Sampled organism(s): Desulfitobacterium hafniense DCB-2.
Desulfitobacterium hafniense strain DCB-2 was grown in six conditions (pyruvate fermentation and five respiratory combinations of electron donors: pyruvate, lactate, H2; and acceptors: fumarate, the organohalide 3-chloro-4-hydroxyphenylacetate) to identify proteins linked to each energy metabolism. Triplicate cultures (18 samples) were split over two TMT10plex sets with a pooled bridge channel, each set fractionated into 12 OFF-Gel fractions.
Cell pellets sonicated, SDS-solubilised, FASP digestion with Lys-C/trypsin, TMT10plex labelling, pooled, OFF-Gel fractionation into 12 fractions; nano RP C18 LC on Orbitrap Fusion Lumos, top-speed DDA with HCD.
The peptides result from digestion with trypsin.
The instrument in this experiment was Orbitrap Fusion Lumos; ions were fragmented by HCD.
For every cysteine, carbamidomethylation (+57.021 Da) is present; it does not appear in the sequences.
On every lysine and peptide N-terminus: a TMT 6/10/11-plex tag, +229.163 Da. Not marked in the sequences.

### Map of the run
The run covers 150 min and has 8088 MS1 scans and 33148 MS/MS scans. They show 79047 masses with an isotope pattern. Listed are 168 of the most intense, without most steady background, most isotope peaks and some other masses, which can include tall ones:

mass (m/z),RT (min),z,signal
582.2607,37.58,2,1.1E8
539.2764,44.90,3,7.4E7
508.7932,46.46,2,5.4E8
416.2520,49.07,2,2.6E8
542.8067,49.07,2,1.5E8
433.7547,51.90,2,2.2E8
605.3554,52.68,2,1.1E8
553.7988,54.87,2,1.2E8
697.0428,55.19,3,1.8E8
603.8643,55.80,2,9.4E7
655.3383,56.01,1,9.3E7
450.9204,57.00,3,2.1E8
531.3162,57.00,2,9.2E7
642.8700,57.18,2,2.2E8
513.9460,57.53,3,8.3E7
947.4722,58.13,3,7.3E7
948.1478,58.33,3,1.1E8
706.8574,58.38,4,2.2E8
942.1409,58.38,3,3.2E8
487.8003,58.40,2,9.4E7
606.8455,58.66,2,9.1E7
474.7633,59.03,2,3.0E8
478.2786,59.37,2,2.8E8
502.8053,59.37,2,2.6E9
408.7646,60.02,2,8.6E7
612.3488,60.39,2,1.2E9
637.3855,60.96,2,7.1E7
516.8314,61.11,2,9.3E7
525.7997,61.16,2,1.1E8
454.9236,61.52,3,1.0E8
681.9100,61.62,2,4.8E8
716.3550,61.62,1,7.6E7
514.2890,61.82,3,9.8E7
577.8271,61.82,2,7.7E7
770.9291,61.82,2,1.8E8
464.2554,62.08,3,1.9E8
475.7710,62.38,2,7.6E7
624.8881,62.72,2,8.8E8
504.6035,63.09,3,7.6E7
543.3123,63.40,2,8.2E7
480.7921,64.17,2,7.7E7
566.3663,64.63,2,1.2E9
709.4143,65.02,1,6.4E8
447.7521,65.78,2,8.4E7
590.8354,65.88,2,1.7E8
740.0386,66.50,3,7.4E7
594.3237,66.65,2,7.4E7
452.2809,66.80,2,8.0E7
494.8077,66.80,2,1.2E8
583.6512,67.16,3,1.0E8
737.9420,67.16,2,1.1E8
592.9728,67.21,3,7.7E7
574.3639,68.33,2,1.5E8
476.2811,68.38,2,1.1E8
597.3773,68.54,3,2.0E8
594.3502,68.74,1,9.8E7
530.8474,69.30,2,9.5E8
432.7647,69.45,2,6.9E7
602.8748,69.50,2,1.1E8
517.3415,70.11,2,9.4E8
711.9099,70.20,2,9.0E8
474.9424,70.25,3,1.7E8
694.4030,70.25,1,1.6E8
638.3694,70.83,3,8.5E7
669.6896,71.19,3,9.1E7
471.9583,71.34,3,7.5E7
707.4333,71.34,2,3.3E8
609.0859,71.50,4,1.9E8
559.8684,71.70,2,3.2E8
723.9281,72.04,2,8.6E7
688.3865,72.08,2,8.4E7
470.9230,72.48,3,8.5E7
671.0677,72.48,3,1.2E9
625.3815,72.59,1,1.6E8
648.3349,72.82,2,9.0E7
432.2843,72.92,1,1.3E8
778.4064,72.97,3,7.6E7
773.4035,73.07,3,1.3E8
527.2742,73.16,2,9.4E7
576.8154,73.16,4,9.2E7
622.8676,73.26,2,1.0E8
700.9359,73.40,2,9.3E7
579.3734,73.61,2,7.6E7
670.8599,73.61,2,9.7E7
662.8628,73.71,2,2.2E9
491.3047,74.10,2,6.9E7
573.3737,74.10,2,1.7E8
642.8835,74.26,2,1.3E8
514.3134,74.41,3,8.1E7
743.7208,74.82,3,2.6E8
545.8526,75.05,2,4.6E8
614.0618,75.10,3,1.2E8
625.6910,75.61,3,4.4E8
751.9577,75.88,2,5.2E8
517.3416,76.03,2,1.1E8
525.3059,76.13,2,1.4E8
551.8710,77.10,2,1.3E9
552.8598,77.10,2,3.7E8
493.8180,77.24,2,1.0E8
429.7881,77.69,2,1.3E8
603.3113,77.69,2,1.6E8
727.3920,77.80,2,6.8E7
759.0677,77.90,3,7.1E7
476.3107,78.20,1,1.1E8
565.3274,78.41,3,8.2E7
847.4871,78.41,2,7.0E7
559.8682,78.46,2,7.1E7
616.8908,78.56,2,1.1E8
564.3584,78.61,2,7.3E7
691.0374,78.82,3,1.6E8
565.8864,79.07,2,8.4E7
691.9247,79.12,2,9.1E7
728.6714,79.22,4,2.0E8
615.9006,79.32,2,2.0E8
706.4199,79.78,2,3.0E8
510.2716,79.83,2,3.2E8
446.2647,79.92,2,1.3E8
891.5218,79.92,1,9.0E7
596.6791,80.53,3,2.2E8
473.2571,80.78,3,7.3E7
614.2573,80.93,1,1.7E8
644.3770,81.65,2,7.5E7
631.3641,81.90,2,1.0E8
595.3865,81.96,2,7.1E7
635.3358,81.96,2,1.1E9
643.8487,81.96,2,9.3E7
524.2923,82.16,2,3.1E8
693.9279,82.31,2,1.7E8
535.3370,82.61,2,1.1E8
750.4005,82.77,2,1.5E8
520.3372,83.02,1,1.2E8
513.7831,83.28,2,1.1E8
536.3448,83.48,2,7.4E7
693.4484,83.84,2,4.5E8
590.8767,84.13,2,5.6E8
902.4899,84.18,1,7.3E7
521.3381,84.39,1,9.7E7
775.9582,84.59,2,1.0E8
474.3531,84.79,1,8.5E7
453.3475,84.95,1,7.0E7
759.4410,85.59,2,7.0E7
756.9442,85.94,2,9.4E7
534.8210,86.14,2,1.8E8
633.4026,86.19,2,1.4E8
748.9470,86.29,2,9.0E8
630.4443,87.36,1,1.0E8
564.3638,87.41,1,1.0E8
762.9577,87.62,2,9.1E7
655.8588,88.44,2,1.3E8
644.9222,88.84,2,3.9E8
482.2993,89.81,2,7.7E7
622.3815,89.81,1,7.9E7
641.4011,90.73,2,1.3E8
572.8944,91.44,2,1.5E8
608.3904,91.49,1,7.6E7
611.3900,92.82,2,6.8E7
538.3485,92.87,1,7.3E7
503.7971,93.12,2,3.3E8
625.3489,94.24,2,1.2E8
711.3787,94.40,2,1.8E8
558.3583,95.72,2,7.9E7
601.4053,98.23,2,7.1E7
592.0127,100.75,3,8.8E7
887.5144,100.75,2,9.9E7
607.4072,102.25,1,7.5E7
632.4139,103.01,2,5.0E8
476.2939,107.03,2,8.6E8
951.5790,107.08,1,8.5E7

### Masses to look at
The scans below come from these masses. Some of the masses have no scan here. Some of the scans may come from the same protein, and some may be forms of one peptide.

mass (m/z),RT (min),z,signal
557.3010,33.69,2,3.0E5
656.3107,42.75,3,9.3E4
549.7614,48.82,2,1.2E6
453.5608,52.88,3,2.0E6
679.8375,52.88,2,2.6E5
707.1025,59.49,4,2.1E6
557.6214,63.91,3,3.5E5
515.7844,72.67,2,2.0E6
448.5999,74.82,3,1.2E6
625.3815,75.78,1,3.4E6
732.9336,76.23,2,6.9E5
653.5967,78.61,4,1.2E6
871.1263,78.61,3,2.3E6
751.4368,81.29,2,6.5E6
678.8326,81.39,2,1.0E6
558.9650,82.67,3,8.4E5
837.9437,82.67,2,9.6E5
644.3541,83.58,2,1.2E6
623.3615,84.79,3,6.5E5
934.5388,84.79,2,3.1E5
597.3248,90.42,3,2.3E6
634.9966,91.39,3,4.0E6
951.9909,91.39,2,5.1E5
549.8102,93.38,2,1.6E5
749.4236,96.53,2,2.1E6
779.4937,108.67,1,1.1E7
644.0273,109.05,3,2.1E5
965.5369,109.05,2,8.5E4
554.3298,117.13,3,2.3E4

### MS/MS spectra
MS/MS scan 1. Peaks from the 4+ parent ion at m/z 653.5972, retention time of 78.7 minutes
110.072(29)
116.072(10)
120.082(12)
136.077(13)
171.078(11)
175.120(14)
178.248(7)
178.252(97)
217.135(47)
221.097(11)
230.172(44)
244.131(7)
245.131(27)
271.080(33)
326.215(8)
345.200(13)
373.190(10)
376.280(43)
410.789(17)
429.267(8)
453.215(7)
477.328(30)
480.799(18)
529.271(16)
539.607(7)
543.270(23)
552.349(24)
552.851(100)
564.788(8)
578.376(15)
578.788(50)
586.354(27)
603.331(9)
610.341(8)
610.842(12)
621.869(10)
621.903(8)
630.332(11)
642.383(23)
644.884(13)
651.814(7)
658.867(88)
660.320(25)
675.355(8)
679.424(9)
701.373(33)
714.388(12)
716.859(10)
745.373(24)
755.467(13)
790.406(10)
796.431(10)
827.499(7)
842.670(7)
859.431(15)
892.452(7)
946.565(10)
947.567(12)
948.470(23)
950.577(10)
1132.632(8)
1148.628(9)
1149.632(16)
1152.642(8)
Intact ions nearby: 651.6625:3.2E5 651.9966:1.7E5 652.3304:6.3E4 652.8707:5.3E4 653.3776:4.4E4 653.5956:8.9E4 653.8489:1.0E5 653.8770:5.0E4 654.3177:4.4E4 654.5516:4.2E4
What each peak is:
y1: 376.28
y2: 477.33
y3: 578.38
y4: 679.42
b1: 345.20
b5: 790.41
b7: 948.47
b8^2+: 543.27
b9^2+: 578.79
b10^2+: 660.32
b11^2+: 716.86
b12^2+: 745.37
b14^2+: 859.43
imm(H): 110.07
imm(Y): 136.08
tag ion: 230.17
Sequences that fit:
#1 DPQGYTGHAYLGIDAGSTTTK (near certain)
From: CoA-substrate-specific enzyme activase (Dhaf_2933, B8FYN3)

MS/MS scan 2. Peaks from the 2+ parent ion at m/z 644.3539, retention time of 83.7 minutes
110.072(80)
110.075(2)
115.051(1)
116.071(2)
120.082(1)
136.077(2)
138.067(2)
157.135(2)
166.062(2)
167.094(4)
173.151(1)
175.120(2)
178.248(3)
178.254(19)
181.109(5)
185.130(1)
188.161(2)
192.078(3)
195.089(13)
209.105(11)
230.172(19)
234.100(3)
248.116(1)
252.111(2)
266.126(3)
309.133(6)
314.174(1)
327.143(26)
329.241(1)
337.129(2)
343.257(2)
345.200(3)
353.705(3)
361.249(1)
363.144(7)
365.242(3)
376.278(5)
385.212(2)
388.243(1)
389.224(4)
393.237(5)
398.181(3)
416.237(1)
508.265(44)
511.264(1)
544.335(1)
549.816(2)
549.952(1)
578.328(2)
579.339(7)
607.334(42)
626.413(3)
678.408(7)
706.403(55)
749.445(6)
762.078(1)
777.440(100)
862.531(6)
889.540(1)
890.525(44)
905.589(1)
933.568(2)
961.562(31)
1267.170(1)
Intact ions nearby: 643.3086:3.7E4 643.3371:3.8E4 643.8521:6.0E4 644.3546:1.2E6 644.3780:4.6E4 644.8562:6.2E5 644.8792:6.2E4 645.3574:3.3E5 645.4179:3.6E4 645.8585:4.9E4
What each peak is:
y4: 327.14
y5: 398.18
y6: 511.26
b1: 393.24
b2: 508.27
b3: 607.33
b4: 706.40
b5: 777.44
b6: 890.53
b7: 961.56
b8^2+: 549.82
b9^2+: 578.33
y2-H2O: 115.05
y4-H2O: 309.13
a1: 365.24
a3: 579.34
a4: 678.41
a5: 749.45
a6: 862.53
a7: 933.57
AL-CO internal: 157.14
HG-CO internal: 167.09
AH-CO internal: 181.11
AL internal: 185.13
HG internal: 195.09
AH internal: 209.11
HGG internal: 252.11
AHG internal: 266.13
DVV internal: 314.17
DVVA internal: 385.21
imm(H): 110.07
imm(Y): 136.08
tag ion: 230.17
Sequences that fit:
#1 YDVVALAHGGG (near certain)
From: Small ribosomal subunit protein uS9 (rpsI, B8FW05)

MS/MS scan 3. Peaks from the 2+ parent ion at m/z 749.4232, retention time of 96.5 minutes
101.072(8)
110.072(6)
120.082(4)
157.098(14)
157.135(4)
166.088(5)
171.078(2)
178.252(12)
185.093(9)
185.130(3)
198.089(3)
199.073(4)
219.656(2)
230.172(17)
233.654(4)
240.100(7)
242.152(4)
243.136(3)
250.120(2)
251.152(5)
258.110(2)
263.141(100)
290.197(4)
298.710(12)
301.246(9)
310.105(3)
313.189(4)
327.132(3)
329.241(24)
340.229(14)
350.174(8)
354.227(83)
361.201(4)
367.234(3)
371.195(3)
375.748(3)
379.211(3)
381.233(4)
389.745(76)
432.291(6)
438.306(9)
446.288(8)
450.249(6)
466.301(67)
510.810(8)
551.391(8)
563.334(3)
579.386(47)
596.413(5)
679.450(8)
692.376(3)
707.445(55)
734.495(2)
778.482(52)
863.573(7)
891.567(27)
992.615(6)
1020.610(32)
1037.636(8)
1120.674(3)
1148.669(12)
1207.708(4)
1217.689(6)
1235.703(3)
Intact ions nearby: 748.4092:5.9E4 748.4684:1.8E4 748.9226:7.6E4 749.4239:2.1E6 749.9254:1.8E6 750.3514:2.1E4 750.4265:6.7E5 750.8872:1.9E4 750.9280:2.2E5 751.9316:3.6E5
What each peak is:
y1: 166.09
y2: 263.14
y3: 350.17
b1: 329.24
b2: 466.30
b3: 579.39
b4: 707.45
b5: 778.48
b5^2+: 389.75
b6: 891.57
b6^2+: 446.29
b7: 1020.61
b7^2+: 510.81
b8: 1148.67
b9: 1235.70
b5-NH3^2+: 381.23
b9-H2O: 1217.69
a1: 301.25
a2: 438.31
a3: 551.39
a4: 679.45
a6: 863.57
a7: 992.62
a8: 1120.67
a9: 1207.71
SP-CO internal: 157.10
AL-CO internal: 157.14
SP internal: 185.09
AL internal: 185.13
EQ-H2O internal: 240.10
LQ internal: 242.15
LE internal: 243.14
HL internal: 251.15
EQ internal: 258.11
LQA internal: 313.19
LEQ internal: 371.20
HLQ internal: 379.21
HLQA internal: 450.25
imm(Q): 101.07
imm(H): 110.07
imm(F): 120.08
tag ion: 230.17
Sequences that fit:
#1 VHLQALEQSPF (near certain)
From: DNA topoisomerase (Dhaf_3236, B8G1K2)

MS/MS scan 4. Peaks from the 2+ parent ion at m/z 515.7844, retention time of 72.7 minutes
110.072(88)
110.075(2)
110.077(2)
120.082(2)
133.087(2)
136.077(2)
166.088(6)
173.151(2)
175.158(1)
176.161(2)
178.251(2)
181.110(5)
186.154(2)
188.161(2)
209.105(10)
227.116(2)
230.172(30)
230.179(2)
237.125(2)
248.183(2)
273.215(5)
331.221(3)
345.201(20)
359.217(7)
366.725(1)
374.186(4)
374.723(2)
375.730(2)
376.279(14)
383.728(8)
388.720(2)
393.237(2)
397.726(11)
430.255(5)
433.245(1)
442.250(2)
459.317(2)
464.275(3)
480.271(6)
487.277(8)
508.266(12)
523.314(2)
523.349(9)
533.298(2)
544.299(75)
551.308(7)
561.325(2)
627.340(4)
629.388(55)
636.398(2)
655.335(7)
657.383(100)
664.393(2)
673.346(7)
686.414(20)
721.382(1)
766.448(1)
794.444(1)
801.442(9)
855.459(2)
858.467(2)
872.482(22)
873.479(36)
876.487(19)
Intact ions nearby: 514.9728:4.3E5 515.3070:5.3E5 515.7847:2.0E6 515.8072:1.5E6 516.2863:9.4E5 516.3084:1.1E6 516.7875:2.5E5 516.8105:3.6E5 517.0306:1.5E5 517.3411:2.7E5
What each peak is:
y1: 166.09
y2: 237.13
y3: 374.19
b1: 359.22
b2: 430.26
b3: 487.28
b4: 544.30
b5: 657.38
b6: 794.44
b6^2+: 397.73
b7^2+: 433.25
b6-H2O^2+: 388.72
a1: 331.22
a5: 629.39
a6: 766.45
HA-CO internal: 181.11
HA internal: 209.11
imm(H): 110.07
imm(F): 120.08
tag ion: 230.17
Sequences that fit:
#1 EAGGLHAF (near certain)
From: Queuine tRNA-ribosyltransferase (tgt, B8FQV2)

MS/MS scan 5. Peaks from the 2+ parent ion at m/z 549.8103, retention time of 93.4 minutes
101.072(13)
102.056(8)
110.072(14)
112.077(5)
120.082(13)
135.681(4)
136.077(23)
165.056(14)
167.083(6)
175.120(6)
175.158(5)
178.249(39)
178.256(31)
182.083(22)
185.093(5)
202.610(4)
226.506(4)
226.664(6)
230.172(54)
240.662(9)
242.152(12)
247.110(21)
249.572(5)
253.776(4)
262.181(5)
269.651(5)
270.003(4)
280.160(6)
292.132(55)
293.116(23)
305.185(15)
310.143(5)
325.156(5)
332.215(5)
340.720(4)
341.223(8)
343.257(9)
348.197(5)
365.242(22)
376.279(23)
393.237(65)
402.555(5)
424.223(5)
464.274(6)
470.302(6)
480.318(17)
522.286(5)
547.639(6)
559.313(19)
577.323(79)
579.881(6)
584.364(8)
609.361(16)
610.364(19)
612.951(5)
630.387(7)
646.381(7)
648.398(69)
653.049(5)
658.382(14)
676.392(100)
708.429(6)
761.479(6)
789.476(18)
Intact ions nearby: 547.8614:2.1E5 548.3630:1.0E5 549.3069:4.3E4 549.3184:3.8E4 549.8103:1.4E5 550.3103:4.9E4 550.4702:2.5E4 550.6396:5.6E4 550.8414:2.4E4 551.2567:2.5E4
What each peak is:
y1: 182.08
y2: 310.14
b1: 393.24
b3: 577.32
b4: 676.39
b5: 789.48
y2-H2O: 292.13
y2-NH3: 293.12
b3-H2O: 559.31
b4-H2O: 658.38
a1: 365.24
a4: 648.40
a5: 761.48
VIQ internal: 341.22
imm(Q): 101.07
imm(Y): 136.08
tag ion: 230.17
Sequences that fit:
#1 YPSVIQY (near certain)
From: ATP-dependent helicase/nuclease subunit A (addA, B8FXD7)

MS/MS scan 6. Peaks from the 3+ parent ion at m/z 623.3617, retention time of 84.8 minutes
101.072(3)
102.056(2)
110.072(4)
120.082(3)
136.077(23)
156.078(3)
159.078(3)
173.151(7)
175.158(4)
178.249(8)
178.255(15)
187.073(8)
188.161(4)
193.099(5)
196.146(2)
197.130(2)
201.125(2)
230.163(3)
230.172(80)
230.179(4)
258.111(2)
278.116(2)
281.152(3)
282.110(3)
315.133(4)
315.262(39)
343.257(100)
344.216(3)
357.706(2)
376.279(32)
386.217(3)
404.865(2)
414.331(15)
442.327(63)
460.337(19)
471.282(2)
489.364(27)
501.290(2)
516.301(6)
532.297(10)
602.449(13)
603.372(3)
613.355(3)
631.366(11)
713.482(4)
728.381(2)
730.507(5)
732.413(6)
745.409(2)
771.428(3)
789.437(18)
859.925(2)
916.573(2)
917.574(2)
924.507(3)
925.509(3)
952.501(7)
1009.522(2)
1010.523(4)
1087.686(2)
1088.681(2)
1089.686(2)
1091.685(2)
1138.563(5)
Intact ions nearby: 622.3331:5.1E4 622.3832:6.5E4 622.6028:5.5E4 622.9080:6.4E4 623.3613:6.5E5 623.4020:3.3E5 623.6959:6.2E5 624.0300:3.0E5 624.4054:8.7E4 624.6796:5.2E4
What each peak is:
y1: 376.28
y2: 489.36
y3: 602.45
y4: 730.51
y6: 916.57
b1: 344.22
b3: 532.30
b4: 631.37
b5: 732.41
b6: 789.44
b7: 952.50
b8: 1009.52
b9: 1138.56
y4-NH3: 713.48
b4-H2O: 613.36
b6-H2O: 771.43
a4: 603.37
a7: 924.51
GYG internal: 278.12
GEQ internal: 315.13
imm(Q): 101.07
imm(E): 102.06
imm(Y): 136.08
tag ion: 230.17
y6 M+1: 917.57
Sequences that fit:
#1 NSTVTGYGEQLIK (near certain)
From: CoA-substrate-specific enzyme activase (Dhaf_2933, B8FYN3)

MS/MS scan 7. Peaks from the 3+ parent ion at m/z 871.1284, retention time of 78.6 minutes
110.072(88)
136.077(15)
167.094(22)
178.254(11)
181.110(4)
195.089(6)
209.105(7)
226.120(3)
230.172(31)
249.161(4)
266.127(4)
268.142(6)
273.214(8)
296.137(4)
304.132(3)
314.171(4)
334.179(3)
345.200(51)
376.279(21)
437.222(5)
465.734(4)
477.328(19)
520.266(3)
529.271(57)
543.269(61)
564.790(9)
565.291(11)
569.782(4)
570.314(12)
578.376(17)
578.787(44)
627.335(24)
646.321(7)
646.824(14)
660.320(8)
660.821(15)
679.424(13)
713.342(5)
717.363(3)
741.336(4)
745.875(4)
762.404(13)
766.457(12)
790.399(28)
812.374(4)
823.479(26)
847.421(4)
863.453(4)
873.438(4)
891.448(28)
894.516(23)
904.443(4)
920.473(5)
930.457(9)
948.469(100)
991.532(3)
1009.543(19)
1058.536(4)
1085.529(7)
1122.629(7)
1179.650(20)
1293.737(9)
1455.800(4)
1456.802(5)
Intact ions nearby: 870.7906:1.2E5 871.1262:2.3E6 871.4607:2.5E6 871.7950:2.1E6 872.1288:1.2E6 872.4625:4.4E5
The same neutral mass as scan 1, at another charge and at about the same time. Shared peaks include that scan's b7, b8^2+, b9^2+, b10^2+, y1, y2, y3 and y4.
What each peak is:
y1: 376.28
y2: 477.33
y3: 578.38
y4: 679.42
y5: 766.46
y6: 823.48
y7: 894.52
y8: 1009.54
y9: 1122.63
y10: 1179.65
y12: 1455.80
b1: 345.20
b3: 570.31
b4: 627.34
b5: 790.40
b6: 891.45
b7: 948.47
b8: 1085.53
b8^2+: 543.27
b9^2+: 578.79
b10^2+: 660.32
y8-H2O: 991.53
b6-H2O: 873.44
b7-H2O: 930.46
b9-H2O^2+: 569.78
a5: 762.40
a6: 863.45
a7: 920.47
GH-CO internal: 167.09
HA-CO internal: 181.11
GH internal: 195.09
HA internal: 209.11
PQ internal: 226.12
GHA internal: 266.13
TGH internal: 296.14
YLG internal: 334.18
imm(H): 110.07
imm(Y): 136.08
tag ion: 230.17
y12 M+1: 1456.80
Sequences that fit:
#1 DPQGYTGHAYLGIDAGSTTTK (near certain)
From: CoA-substrate-specific enzyme activase (Dhaf_2933, B8FYN3)

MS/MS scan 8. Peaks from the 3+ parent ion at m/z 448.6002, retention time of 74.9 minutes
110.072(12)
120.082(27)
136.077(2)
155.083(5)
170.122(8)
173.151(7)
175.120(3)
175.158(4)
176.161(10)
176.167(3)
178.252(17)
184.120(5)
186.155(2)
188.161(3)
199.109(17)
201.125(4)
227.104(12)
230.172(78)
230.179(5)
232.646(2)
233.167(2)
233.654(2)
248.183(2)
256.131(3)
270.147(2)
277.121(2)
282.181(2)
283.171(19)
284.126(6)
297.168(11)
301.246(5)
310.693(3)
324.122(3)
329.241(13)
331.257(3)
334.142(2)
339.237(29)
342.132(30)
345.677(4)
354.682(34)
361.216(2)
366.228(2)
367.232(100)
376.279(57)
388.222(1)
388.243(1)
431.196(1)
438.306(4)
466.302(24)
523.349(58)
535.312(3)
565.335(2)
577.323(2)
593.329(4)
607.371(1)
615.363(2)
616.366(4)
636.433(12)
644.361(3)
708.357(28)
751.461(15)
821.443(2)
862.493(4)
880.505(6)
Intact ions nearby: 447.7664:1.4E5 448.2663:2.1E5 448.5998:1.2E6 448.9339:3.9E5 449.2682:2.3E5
What each peak is:
y1: 376.28
y2: 523.35
y3: 636.43
y4: 751.46
y5: 880.51
b1: 367.23
b1^2+: 184.12
b2^2+: 232.65
b3: 593.33
b3^2+: 297.17
b4: 708.36
b4^2+: 354.68
b5: 821.44
y5-H2O: 862.49
b4-H2O^2+: 345.68
a1: 339.24
a3: 565.34
PE-CO internal: 199.11
PE internal: 227.10
PED-H2O internal: 324.12
PED internal: 342.13
imm(H): 110.07
imm(F): 120.08
tag ion: 230.17
Sequences that fit:
#1 HPEDLFK (near certain)
From: ATP-dependent helicase/nuclease subunit A (addA, B8FXD7)

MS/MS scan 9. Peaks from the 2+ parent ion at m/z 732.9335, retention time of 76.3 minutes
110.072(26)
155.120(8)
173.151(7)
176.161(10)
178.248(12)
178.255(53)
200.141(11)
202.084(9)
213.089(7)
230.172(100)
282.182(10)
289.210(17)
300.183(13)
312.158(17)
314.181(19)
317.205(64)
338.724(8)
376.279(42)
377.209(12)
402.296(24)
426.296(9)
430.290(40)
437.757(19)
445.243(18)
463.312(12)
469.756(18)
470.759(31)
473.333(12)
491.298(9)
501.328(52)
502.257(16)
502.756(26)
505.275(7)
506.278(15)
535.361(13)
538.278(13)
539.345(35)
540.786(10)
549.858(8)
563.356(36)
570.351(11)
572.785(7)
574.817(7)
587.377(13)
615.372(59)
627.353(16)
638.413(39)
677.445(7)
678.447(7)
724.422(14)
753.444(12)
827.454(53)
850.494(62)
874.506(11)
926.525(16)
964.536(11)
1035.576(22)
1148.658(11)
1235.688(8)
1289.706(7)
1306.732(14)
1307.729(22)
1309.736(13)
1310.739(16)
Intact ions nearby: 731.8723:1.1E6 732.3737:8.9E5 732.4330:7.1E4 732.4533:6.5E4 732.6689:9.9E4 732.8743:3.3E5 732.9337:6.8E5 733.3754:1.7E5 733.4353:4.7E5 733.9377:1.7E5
What each peak is:
y1: 376.28
y2: 539.35
y3: 638.41
y4: 753.44
y5: 850.49
y6: 964.54
y7: 1035.58
y8: 1148.66
b1: 317.21
b2: 430.29
b3: 501.33
b4: 615.37
b6: 827.45
b7: 926.53
a1: 289.21
a2: 402.30
a3: 473.33
a4: 587.38
parent-NH3^2+: 724.42
PD internal: 213.09
PDV internal: 312.16
tag ion: 230.17
Sequences that fit:
#1 SIANPDVYK (near certain)
From: Peptidase C39-like domain-containing protein (Dhaf_4029, B8FT23)

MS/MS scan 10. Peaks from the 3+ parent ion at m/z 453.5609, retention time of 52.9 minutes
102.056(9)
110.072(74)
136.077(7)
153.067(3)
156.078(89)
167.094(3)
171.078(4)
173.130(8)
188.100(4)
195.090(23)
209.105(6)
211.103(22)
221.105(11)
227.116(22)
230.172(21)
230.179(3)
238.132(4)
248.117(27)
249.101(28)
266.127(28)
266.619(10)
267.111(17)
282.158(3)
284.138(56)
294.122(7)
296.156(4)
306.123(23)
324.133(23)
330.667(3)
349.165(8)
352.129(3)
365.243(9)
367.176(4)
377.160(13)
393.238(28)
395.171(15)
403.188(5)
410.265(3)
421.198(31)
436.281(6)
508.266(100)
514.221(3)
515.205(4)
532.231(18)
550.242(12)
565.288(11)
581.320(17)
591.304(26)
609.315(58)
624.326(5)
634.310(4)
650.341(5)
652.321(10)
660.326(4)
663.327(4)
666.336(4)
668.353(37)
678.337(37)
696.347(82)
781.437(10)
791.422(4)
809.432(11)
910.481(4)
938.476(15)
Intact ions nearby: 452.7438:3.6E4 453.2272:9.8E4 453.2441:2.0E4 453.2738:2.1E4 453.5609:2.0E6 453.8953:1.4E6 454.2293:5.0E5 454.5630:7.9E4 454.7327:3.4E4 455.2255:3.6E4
What each peak is:
y1: 156.08
y2: 227.12
y3: 284.14
y4: 421.20
y4^2+: 211.10
y5: 550.24
y6: 663.33
b1: 393.24
b2: 508.27
b3: 609.32
b4: 696.35
b5: 809.43
b6: 938.48
y2-H2O: 209.11
y3-H2O: 266.13
y4-H2O: 403.19
y5-H2O: 532.23
y5-H2O^2+: 266.62
b3-H2O: 591.30
b4-H2O: 678.34
b5-H2O: 791.42
a1: 365.24
a3: 581.32
a4: 668.35
a5: 781.44
a6: 910.48
HG-CO internal: 167.09
HG internal: 195.09
EH-H2O internal: 249.10
EH internal: 267.11
EHG-H2O internal: 306.12
EHG internal: 324.13
EHGA internal: 395.17
imm(E): 102.06
imm(H): 110.07
imm(Y): 136.08
tag ion: 230.17
Sequences that fit:
#1 YDTSIEHGAH (near certain)
From: Ribosome-binding factor A (rbfA, B8FR05)

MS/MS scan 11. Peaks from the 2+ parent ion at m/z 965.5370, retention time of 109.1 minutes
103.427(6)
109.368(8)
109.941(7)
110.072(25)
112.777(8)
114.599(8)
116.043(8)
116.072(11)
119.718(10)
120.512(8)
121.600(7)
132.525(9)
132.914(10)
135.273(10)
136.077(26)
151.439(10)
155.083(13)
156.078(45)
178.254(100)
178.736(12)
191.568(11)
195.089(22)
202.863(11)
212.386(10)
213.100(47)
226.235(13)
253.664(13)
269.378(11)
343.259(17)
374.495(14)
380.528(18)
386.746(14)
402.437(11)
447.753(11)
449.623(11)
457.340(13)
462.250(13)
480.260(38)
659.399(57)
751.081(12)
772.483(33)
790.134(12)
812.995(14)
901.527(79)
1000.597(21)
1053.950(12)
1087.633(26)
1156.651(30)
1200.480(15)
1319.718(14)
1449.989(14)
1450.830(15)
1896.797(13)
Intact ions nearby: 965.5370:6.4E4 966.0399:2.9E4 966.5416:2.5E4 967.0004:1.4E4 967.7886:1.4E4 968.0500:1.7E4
What each peak is:
y1: 156.08
y2: 213.10
y5: 480.26
b1: 343.26
b4: 659.40
b5: 772.48
b6: 901.53
b7: 1000.60
b8: 1087.63
y2-H2O: 195.09
b9-H2O: 1156.65
b10-H2O: 1319.72
PG internal: 155.08
imm(H): 110.07
imm(Y): 136.08
Sequences that fit:
#1 LTNTIEVSSYIPGIGH (near certain)
From: Small ribosomal subunit protein uS12 (rpsL, B8G1W1)

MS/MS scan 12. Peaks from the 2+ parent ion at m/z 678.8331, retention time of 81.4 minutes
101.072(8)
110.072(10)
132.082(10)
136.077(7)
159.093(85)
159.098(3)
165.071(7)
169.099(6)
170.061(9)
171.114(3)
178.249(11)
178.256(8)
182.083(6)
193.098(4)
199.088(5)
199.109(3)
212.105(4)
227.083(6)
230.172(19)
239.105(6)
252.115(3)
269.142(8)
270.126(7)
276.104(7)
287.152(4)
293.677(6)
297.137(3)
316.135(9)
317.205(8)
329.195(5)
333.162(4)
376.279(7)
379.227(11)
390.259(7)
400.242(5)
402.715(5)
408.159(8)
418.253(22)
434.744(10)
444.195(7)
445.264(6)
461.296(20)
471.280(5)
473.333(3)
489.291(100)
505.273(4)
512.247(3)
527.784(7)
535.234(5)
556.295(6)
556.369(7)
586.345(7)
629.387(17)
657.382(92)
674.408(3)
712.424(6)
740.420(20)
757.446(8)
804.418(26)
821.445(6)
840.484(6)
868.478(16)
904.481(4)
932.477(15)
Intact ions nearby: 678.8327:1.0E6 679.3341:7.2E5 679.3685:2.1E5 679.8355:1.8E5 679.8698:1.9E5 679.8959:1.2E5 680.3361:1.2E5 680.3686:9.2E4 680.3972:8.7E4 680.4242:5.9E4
What each peak is:
y1: 182.08
y2: 239.11
b1: 317.21
b2: 418.25
b3: 489.29
b4: 586.35
b5: 657.38
b6: 804.42
b7: 932.48
y4-H2O: 535.23
b2-H2O: 400.24
b3-H2O: 471.28
b6-CH4SO: 740.42
b7-CH4SO: 868.48
a2: 390.26
a3: 461.30
a5: 629.39
a7: 904.48
AP internal: 169.10
M[Oxidation]Q internal: 276.10
PAM[Oxidation] internal: 316.14
PAM[Oxidation]Q internal: 444.20
imm(Q): 101.07
imm(Y): 136.08
imm(W): 159.09
tag ion: 230.17
Sequences that fit:
#1 STAPAM[Oxidation]QWGY (near certain)
From: Small ribosomal subunit protein uS12 (rpsL, B8G1W1)

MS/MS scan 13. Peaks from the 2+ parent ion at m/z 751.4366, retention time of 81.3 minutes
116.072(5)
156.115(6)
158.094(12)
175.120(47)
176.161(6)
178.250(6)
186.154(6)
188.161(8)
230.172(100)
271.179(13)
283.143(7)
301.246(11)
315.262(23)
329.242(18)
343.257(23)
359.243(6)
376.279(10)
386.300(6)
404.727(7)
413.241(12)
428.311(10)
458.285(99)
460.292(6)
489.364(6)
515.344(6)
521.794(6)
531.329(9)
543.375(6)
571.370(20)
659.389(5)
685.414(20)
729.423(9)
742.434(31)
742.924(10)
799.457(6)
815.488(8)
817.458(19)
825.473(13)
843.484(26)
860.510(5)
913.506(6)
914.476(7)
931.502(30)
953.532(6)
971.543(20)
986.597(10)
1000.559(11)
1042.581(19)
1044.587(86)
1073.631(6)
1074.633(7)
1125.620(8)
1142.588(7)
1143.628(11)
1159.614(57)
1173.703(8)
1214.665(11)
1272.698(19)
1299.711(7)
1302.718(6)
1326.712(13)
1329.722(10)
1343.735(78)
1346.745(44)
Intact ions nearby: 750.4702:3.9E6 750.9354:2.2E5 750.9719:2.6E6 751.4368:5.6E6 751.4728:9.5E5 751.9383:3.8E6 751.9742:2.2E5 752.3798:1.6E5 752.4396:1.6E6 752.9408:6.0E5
What each peak is:
y1: 175.12
y3: 359.24
y4: 460.29
y5: 531.33
y6: 659.39
y8: 817.46
y9: 931.50
y10: 1044.59
y11: 1159.61
b1: 343.26
b2: 458.29
b3: 571.37
b4: 685.41
b5: 742.43
b6: 843.48
b7: 971.54
b8: 1042.58
b9: 1143.63
b10: 1214.67
y1-NH3: 158.09
y2-NH3: 271.18
y9-NH3: 914.48
y11-NH3: 1142.59
b6-H2O: 825.47
b7-H2O: 953.53
b9-H2O: 1125.62
a1: 315.26
a3: 543.38
a6: 815.49
parent-NH3^2+: 742.92
tag ion: 230.17
Sequences that fit:
#1 LDINGTQATALR (near certain)
From: Electron transfer flavoprotein subunit beta (Dhaf_2862, B8FXG6)

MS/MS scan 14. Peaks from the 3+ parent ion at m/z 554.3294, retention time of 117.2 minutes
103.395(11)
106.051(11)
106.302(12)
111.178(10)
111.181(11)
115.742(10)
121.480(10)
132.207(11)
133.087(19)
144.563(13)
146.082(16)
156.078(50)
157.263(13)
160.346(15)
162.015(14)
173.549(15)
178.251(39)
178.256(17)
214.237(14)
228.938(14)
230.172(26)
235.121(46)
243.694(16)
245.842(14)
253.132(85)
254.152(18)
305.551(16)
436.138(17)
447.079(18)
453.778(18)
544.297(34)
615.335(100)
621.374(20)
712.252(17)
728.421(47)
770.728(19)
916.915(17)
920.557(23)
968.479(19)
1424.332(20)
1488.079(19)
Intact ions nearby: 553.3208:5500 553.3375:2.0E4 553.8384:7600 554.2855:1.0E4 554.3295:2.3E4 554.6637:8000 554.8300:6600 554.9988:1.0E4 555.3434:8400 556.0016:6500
What each peak is:
y1: 156.08
y2: 253.13
y6: 621.37
b3: 544.30
b4: 615.34
b5: 728.42
y2-H2O: 235.12
tag ion: 230.17
Sequences that fit:
#1 GQEALQALVGVLPH (very likely)
From: Methyl-accepting chemotaxis sensory transducer (Dhaf_1521, B8FP48)

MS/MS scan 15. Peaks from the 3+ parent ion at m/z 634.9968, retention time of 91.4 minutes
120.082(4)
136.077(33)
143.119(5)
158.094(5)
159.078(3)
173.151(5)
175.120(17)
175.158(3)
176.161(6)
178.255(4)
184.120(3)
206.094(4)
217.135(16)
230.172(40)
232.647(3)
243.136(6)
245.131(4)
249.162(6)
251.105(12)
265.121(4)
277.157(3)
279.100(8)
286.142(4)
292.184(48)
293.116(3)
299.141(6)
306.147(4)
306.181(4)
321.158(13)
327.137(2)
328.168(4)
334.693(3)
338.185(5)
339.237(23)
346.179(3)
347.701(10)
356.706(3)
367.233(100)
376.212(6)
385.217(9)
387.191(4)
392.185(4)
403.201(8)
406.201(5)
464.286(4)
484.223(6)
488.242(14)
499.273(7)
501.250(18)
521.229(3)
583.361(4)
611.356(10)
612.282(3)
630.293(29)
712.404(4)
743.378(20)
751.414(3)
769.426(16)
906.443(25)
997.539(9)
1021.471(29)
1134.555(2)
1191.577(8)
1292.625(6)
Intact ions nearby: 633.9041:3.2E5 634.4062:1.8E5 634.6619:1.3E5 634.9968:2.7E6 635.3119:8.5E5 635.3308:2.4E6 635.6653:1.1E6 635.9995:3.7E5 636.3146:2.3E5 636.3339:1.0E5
What each peak is:
y1: 175.12
y2: 338.19
y3: 501.25
y4: 630.29
y5: 743.38
y6: 906.44
y7: 1021.47
y8: 1134.56
y9: 1191.58
y10: 1292.63
b1: 367.23
b1^2+: 184.12
b2: 464.29
b2^2+: 232.65
b3: 611.36
b3^2+: 306.18
b4: 712.40
b4^2+: 356.71
b5: 769.43
b5^2+: 385.22
b7: 997.54
b7^2+: 499.27
y1-NH3: 158.09
y2-NH3: 321.16
y3-NH3: 484.22
y4-H2O: 612.28
b4-H2O^2+: 347.70
b5-H2O: 751.41
b5-H2O^2+: 376.21
a1: 339.24
a3: 583.36
TG internal: 159.08
PF-CO internal: 217.14
IE internal: 243.14
PF internal: 245.13
YI-CO internal: 249.16
DY-CO internal: 251.11
EY-CO internal: 265.12
YI internal: 277.16
DY internal: 279.10
GID internal: 286.14
EY internal: 293.12
YY-CO internal: 299.14
FTG internal: 306.15
YY internal: 327.14
PFT-H2O internal: 328.17
PFT internal: 346.18
TGID internal: 387.19
IDY internal: 392.19
PFTG internal: 403.20
YIE internal: 406.20
DYIE internal: 521.23
imm(F): 120.08
imm(Y): 136.08
tag ion: 230.17
Sequences that fit:
#1 HPFTGIDYIEYYR (near certain)
From: Coenzyme F420:L-glutamate ligase-like domain-containing protein (Dhaf_4913, B8G0H1)

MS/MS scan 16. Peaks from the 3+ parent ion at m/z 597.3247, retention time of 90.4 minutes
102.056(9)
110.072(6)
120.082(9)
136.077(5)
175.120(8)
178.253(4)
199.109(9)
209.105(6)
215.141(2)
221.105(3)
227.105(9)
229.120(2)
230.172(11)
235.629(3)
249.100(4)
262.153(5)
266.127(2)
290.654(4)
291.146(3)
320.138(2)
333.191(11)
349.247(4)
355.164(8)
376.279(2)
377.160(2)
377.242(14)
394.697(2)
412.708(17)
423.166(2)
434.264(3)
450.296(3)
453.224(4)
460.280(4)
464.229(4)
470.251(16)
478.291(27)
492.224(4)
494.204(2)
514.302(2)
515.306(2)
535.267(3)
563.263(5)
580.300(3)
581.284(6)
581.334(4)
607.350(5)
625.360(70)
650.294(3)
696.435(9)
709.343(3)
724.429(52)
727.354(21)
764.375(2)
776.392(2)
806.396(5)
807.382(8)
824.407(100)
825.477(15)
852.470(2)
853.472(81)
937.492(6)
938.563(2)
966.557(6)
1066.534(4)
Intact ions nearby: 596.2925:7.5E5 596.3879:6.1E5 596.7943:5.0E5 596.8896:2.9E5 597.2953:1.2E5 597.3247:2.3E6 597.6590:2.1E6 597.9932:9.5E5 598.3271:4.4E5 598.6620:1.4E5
What each peak is:
y1: 175.12
y2: 262.15
y3: 333.19
y4: 470.25
y4^2+: 235.63
y6: 727.35
y7: 824.41
y7^2+: 412.71
y8: 937.49
y9: 1066.53
b1: 377.24
b2: 478.29
b3: 625.36
b4: 724.43
b5: 853.47
b6: 966.56
y4-NH3: 453.22
y5-H2O: 580.30
y5-NH3: 581.28
y5-H2O^2+: 290.65
y5-NH3^2+: 291.15
y6-H2O: 709.34
y7-H2O: 806.40
y7-NH3: 807.38
b2-H2O: 460.28
b3-H2O: 607.35
a1: 349.25
a2: 450.30
a4: 696.44
a5: 825.48
a6: 938.56
PE-CO internal: 199.11
HA internal: 209.11
PE internal: 227.11
VE internal: 229.12
QH internal: 266.13
PEQ internal: 355.16
PEQH internal: 492.22
PEQHA internal: 563.26
PEQHAS internal: 650.29
imm(E): 102.06
imm(H): 110.07
imm(F): 120.08
tag ion: 230.17
Sequences that fit:
#1 FTFVEIPEQHASR (near certain)
From: ATP-dependent RNA helicase CshA (Dhaf_3118, B8G080)

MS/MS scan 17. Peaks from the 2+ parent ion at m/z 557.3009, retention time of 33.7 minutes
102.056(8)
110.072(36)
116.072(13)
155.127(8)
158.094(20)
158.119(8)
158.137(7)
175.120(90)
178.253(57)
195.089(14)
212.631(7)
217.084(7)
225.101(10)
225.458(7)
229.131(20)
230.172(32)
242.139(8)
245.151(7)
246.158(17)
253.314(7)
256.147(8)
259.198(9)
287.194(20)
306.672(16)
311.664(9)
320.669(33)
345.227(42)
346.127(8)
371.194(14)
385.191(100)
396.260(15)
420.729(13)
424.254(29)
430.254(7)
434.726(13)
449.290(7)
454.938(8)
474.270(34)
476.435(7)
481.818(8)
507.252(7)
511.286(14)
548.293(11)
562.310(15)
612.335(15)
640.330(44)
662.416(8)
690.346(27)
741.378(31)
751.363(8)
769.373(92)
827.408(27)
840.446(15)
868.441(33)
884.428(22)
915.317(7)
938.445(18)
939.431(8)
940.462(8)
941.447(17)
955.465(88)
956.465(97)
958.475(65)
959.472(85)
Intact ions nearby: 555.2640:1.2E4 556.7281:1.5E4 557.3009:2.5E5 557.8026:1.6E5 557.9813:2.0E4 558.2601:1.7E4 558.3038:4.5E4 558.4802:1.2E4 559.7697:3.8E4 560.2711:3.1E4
What each peak is:
y1: 175.12
y2: 246.16
y3: 345.23
y4: 474.27
y6: 690.35
y7: 827.41
b1: 287.19
b2: 424.25
b3: 511.29
b4: 640.33
b4^2+: 320.67
b5: 769.37
b5^2+: 385.19
b6: 868.44
b6^2+: 434.73
y1-NH3: 158.09
y2-NH3: 229.13
b4-H2O^2+: 311.66
b5-H2O: 751.36
a1: 259.20
a2: 396.26
a4: 612.34
a5: 741.38
a6: 840.45
parent-H2O^2+: 548.29
SE internal: 217.08
HS internal: 225.10
SEE internal: 346.13
imm(E): 102.06
imm(H): 110.07
tag ion: 230.17
Sequences that fit:
#1 GHSEEVAR (near certain)
From: Band 7 protein (Dhaf_0786, B8FWW4)

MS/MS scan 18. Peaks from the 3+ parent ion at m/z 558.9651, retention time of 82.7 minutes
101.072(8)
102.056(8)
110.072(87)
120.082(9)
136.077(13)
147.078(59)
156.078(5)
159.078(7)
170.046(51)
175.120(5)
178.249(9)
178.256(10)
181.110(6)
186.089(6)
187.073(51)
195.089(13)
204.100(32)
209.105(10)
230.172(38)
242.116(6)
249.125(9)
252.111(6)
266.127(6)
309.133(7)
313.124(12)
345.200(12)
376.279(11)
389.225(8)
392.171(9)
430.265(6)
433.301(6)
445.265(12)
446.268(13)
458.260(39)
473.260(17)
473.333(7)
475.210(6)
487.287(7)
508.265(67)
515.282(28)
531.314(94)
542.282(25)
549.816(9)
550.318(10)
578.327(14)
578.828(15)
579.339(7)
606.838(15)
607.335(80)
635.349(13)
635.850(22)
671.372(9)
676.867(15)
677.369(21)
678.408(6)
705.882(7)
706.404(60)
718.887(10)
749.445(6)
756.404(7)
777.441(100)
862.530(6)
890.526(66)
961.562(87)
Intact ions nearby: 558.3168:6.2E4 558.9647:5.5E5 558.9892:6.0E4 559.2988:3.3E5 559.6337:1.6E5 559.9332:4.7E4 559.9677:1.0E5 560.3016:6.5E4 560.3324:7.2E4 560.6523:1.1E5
Compared with scan 2, this peptide measures about 387.18 Da heavier. Recurring here: scan 2's b2, b3, b4, b5, b6, b7, b8^2+ and b9^2+.
What each peak is:
y1: 147.08
y2: 204.10
b2: 508.27
b3: 607.34
b4: 706.40
b5: 777.44
b6: 890.53
b7: 961.56
b8^2+: 549.82
b9^2+: 578.33
b10^2+: 606.84
b11^2+: 635.35
y2-H2O: 186.09
y2-NH3: 187.07
b12-H2O^2+: 676.87
a3: 579.34
a4: 678.41
a5: 749.45
a6: 862.53
GT internal: 159.08
AH-CO internal: 181.11
HG internal: 195.09
AH internal: 209.11
HGG internal: 252.11
AHG internal: 266.13
HGGG internal: 309.13
imm(Q): 101.07
imm(H): 110.07
imm(Y): 136.08
tag ion: 230.17
b8^2+ M+1: 550.32
b9^2+ M+1: 578.83
b12-H2O^2+ M+1: 677.37
Sequences that fit:
#1 YDVVALAHGGGTTGQ (near certain)
From: Small ribosomal subunit protein uS9 (rpsI, B8FW05)

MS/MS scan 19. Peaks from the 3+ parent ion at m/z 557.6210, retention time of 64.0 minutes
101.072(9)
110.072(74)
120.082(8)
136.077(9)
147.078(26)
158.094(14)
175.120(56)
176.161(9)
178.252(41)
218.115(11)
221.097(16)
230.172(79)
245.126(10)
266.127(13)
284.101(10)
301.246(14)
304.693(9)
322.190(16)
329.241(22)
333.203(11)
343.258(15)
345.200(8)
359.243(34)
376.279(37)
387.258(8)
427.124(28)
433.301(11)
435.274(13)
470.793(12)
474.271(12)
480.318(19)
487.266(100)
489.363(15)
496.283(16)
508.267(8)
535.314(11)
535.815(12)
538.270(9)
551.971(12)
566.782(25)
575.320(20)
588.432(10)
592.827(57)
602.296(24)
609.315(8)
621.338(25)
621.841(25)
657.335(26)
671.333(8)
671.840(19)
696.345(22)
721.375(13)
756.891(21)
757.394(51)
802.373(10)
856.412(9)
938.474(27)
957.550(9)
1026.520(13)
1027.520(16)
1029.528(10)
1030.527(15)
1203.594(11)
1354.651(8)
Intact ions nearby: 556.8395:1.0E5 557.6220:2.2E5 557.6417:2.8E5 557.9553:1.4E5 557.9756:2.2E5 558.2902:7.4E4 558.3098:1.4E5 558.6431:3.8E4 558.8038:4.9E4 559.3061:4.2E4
Against scan 10, this peptide measures about 312.18 Da heavier. Shared peaks include that scan's b2, b3, b4 and b6.
What each peak is:
y1: 147.08
y2: 218.12
b2: 508.27
b3: 609.32
b4: 696.35
b6: 938.47
b7^2+: 538.27
b8^2+: 566.78
b9: 1203.59
b9^2+: 602.30
imm(Q): 101.07
imm(H): 110.07
imm(Y): 136.08
tag ion: 230.17
Sequences that fit:
#1 YDTSIEHGAHIAQ (near certain)
From: Ribosome-binding factor A (rbfA, B8FR05)

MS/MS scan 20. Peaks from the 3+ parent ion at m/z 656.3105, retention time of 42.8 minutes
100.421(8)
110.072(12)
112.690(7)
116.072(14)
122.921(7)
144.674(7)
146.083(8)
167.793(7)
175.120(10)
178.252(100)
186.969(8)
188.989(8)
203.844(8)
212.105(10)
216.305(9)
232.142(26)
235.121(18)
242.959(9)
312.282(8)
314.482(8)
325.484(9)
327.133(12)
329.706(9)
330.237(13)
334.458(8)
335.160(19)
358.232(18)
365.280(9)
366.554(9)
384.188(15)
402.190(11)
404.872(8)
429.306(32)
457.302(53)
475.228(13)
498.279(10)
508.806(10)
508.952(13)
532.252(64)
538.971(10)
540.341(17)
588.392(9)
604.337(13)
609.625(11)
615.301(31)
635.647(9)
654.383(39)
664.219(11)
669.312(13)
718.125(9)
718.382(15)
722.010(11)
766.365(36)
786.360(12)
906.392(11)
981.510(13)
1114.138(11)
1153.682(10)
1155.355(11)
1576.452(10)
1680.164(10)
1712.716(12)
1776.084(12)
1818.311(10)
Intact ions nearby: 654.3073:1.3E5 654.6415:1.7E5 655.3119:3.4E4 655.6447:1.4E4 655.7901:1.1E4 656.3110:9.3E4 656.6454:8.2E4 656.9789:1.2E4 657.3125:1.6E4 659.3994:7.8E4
What each peak is: no assignments
Sequences that fit: unassigned

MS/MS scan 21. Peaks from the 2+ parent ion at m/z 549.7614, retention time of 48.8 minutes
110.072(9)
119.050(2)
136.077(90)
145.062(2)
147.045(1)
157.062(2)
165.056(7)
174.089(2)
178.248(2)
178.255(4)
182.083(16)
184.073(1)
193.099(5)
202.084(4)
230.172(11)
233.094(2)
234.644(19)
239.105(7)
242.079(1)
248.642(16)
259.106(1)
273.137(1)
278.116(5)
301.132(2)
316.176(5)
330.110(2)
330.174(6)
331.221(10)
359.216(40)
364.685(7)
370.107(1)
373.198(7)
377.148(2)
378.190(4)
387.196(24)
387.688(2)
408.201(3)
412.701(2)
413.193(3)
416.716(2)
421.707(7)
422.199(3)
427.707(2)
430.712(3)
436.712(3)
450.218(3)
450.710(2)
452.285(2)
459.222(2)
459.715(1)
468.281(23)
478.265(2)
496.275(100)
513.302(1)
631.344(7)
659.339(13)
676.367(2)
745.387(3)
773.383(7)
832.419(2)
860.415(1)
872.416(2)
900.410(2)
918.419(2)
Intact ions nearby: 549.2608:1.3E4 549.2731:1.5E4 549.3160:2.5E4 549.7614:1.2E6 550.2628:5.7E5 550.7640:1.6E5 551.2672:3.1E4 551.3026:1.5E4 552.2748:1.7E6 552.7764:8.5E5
What each peak is:
y1: 182.08
y2: 239.11
b1: 359.22
b2: 496.28
b3: 659.34
b4: 773.38
b4^2+: 387.20
b5: 860.42
b5^2+: 430.71
b6^2+: 459.22
b2-H2O: 478.27
b4-H2O^2+: 378.19
b5-H2O^2+: 421.71
b5-NH3^2+: 422.20
b6-NH3: 900.41
b6-H2O^2+: 450.22
b6-NH3^2+: 450.71
a1: 331.22
a2: 468.28
a3: 631.34
a4: 745.39
a5: 832.42
SG internal: 145.06
NS-CO internal: 174.09
NS-H2O internal: 184.07
NS internal: 202.08
NSG internal: 259.11
HY-CO internal: 273.14
YN internal: 278.12
HY internal: 301.13
imm(H): 110.07
imm(Y): 136.08
tag ion: 230.17
Sequences that fit:
#1 EHYNSGY (near certain)
From: CRISPR-associated endonuclease Cas1 (cas1, Q24TT9)

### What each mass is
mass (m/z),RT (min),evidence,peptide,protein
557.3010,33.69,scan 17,GHSEEVAR,Band 7 protein (B8FWW4)
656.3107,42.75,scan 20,unlabelled,-
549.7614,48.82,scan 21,EHYNSGY,cas1
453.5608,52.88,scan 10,YDTSIEHGAH,rbfA
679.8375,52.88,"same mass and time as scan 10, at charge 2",YDTSIEHGAH,rbfA
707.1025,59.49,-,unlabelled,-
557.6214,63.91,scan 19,YDTSIEHGAHIAQ,rbfA
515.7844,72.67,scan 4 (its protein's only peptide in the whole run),EAGGLHAF,tgt (rests on one peptide)
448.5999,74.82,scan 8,HPEDLFK,addA
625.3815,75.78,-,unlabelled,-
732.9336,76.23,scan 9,SIANPDVYK,Peptidase C39-like domain-containing protein (B8FT23)
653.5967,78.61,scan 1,DPQGYTGHAYLGIDAGSTTTK,CoA-substrate-specific enzyme activase (B8FYN3)
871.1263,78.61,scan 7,DPQGYTGHAYLGIDAGSTTTK,CoA-substrate-specific enzyme activase (B8FYN3)
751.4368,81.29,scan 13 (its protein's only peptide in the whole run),LDINGTQATALR,Electron transfer flavoprotein subunit beta (B8FXG6) (rests on one peptide)
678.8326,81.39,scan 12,STAPAM[Oxidation]QWGY,rpsL
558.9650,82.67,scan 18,YDVVALAHGGGTTGQ,rpsI
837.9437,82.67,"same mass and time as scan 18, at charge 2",YDVVALAHGGGTTGQ,rpsI
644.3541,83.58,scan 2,YDVVALAHGGG,rpsI
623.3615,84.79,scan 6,NSTVTGYGEQLIK,CoA-substrate-specific enzyme activase (B8FYN3)
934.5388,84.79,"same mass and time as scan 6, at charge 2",NSTVTGYGEQLIK,CoA-substrate-specific enzyme activase (B8FYN3)
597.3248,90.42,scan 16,FTFVEIPEQHASR,ATP-dependent RNA helicase CshA (B8G080)
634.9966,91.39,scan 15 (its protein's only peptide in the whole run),HPFTGIDYIEYYR,Coenzyme F420:L-glutamate ligase-like domain-containing protein (B8G0H1) (rests on one peptide)
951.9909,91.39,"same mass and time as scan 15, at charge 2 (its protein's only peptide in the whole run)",HPFTGIDYIEYYR,Coenzyme F420:L-glutamate ligase-like domain-containing protein (B8G0H1) (rests on one peptide)
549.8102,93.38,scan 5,YPSVIQY,addA
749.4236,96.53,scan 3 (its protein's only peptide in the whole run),VHLQALEQSPF,DNA topoisomerase (B8G1K2) (rests on one peptide)
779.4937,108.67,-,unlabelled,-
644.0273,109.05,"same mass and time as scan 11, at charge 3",LTNTIEVSSYIPGIGH,rpsL
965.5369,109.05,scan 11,LTNTIEVSSYIPGIGH,rpsL
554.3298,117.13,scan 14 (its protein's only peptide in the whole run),GQEALQALVGVLPH,Methyl-accepting chemotaxis sensory transducer (B8FP48) (rests on one peptide)

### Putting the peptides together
- Scans 1, 6 and 7: 2 peptides of CoA-substrate-specific enzyme activase (Dhaf_2933, B8FYN3). These scans cover residues 312-332 and 377-389 of its 1415 residues.
- Scans 2 and 18: 2 peptides of Small ribosomal subunit protein uS9 (rpsI, B8FW05). These scans cover residues 62-76 of its 131 residues.
- Scans 5 and 8: 2 peptides of ATP-dependent helicase/nuclease subunit A (addA, B8FXD7). These scans cover residues 931-937 and 1016-1022 of its 1392 residues.
- Scans 10 and 19: 2 peptides of Ribosome-binding factor A (rbfA, B8FR05). These scans cover residues 94-106 of its 125 residues.
- Scans 11 and 12: 2 peptides of Small ribosomal subunit protein uS12 (rpsL, B8G1W1). These scans cover residues 19-28 and 71-86 of its 140 residues.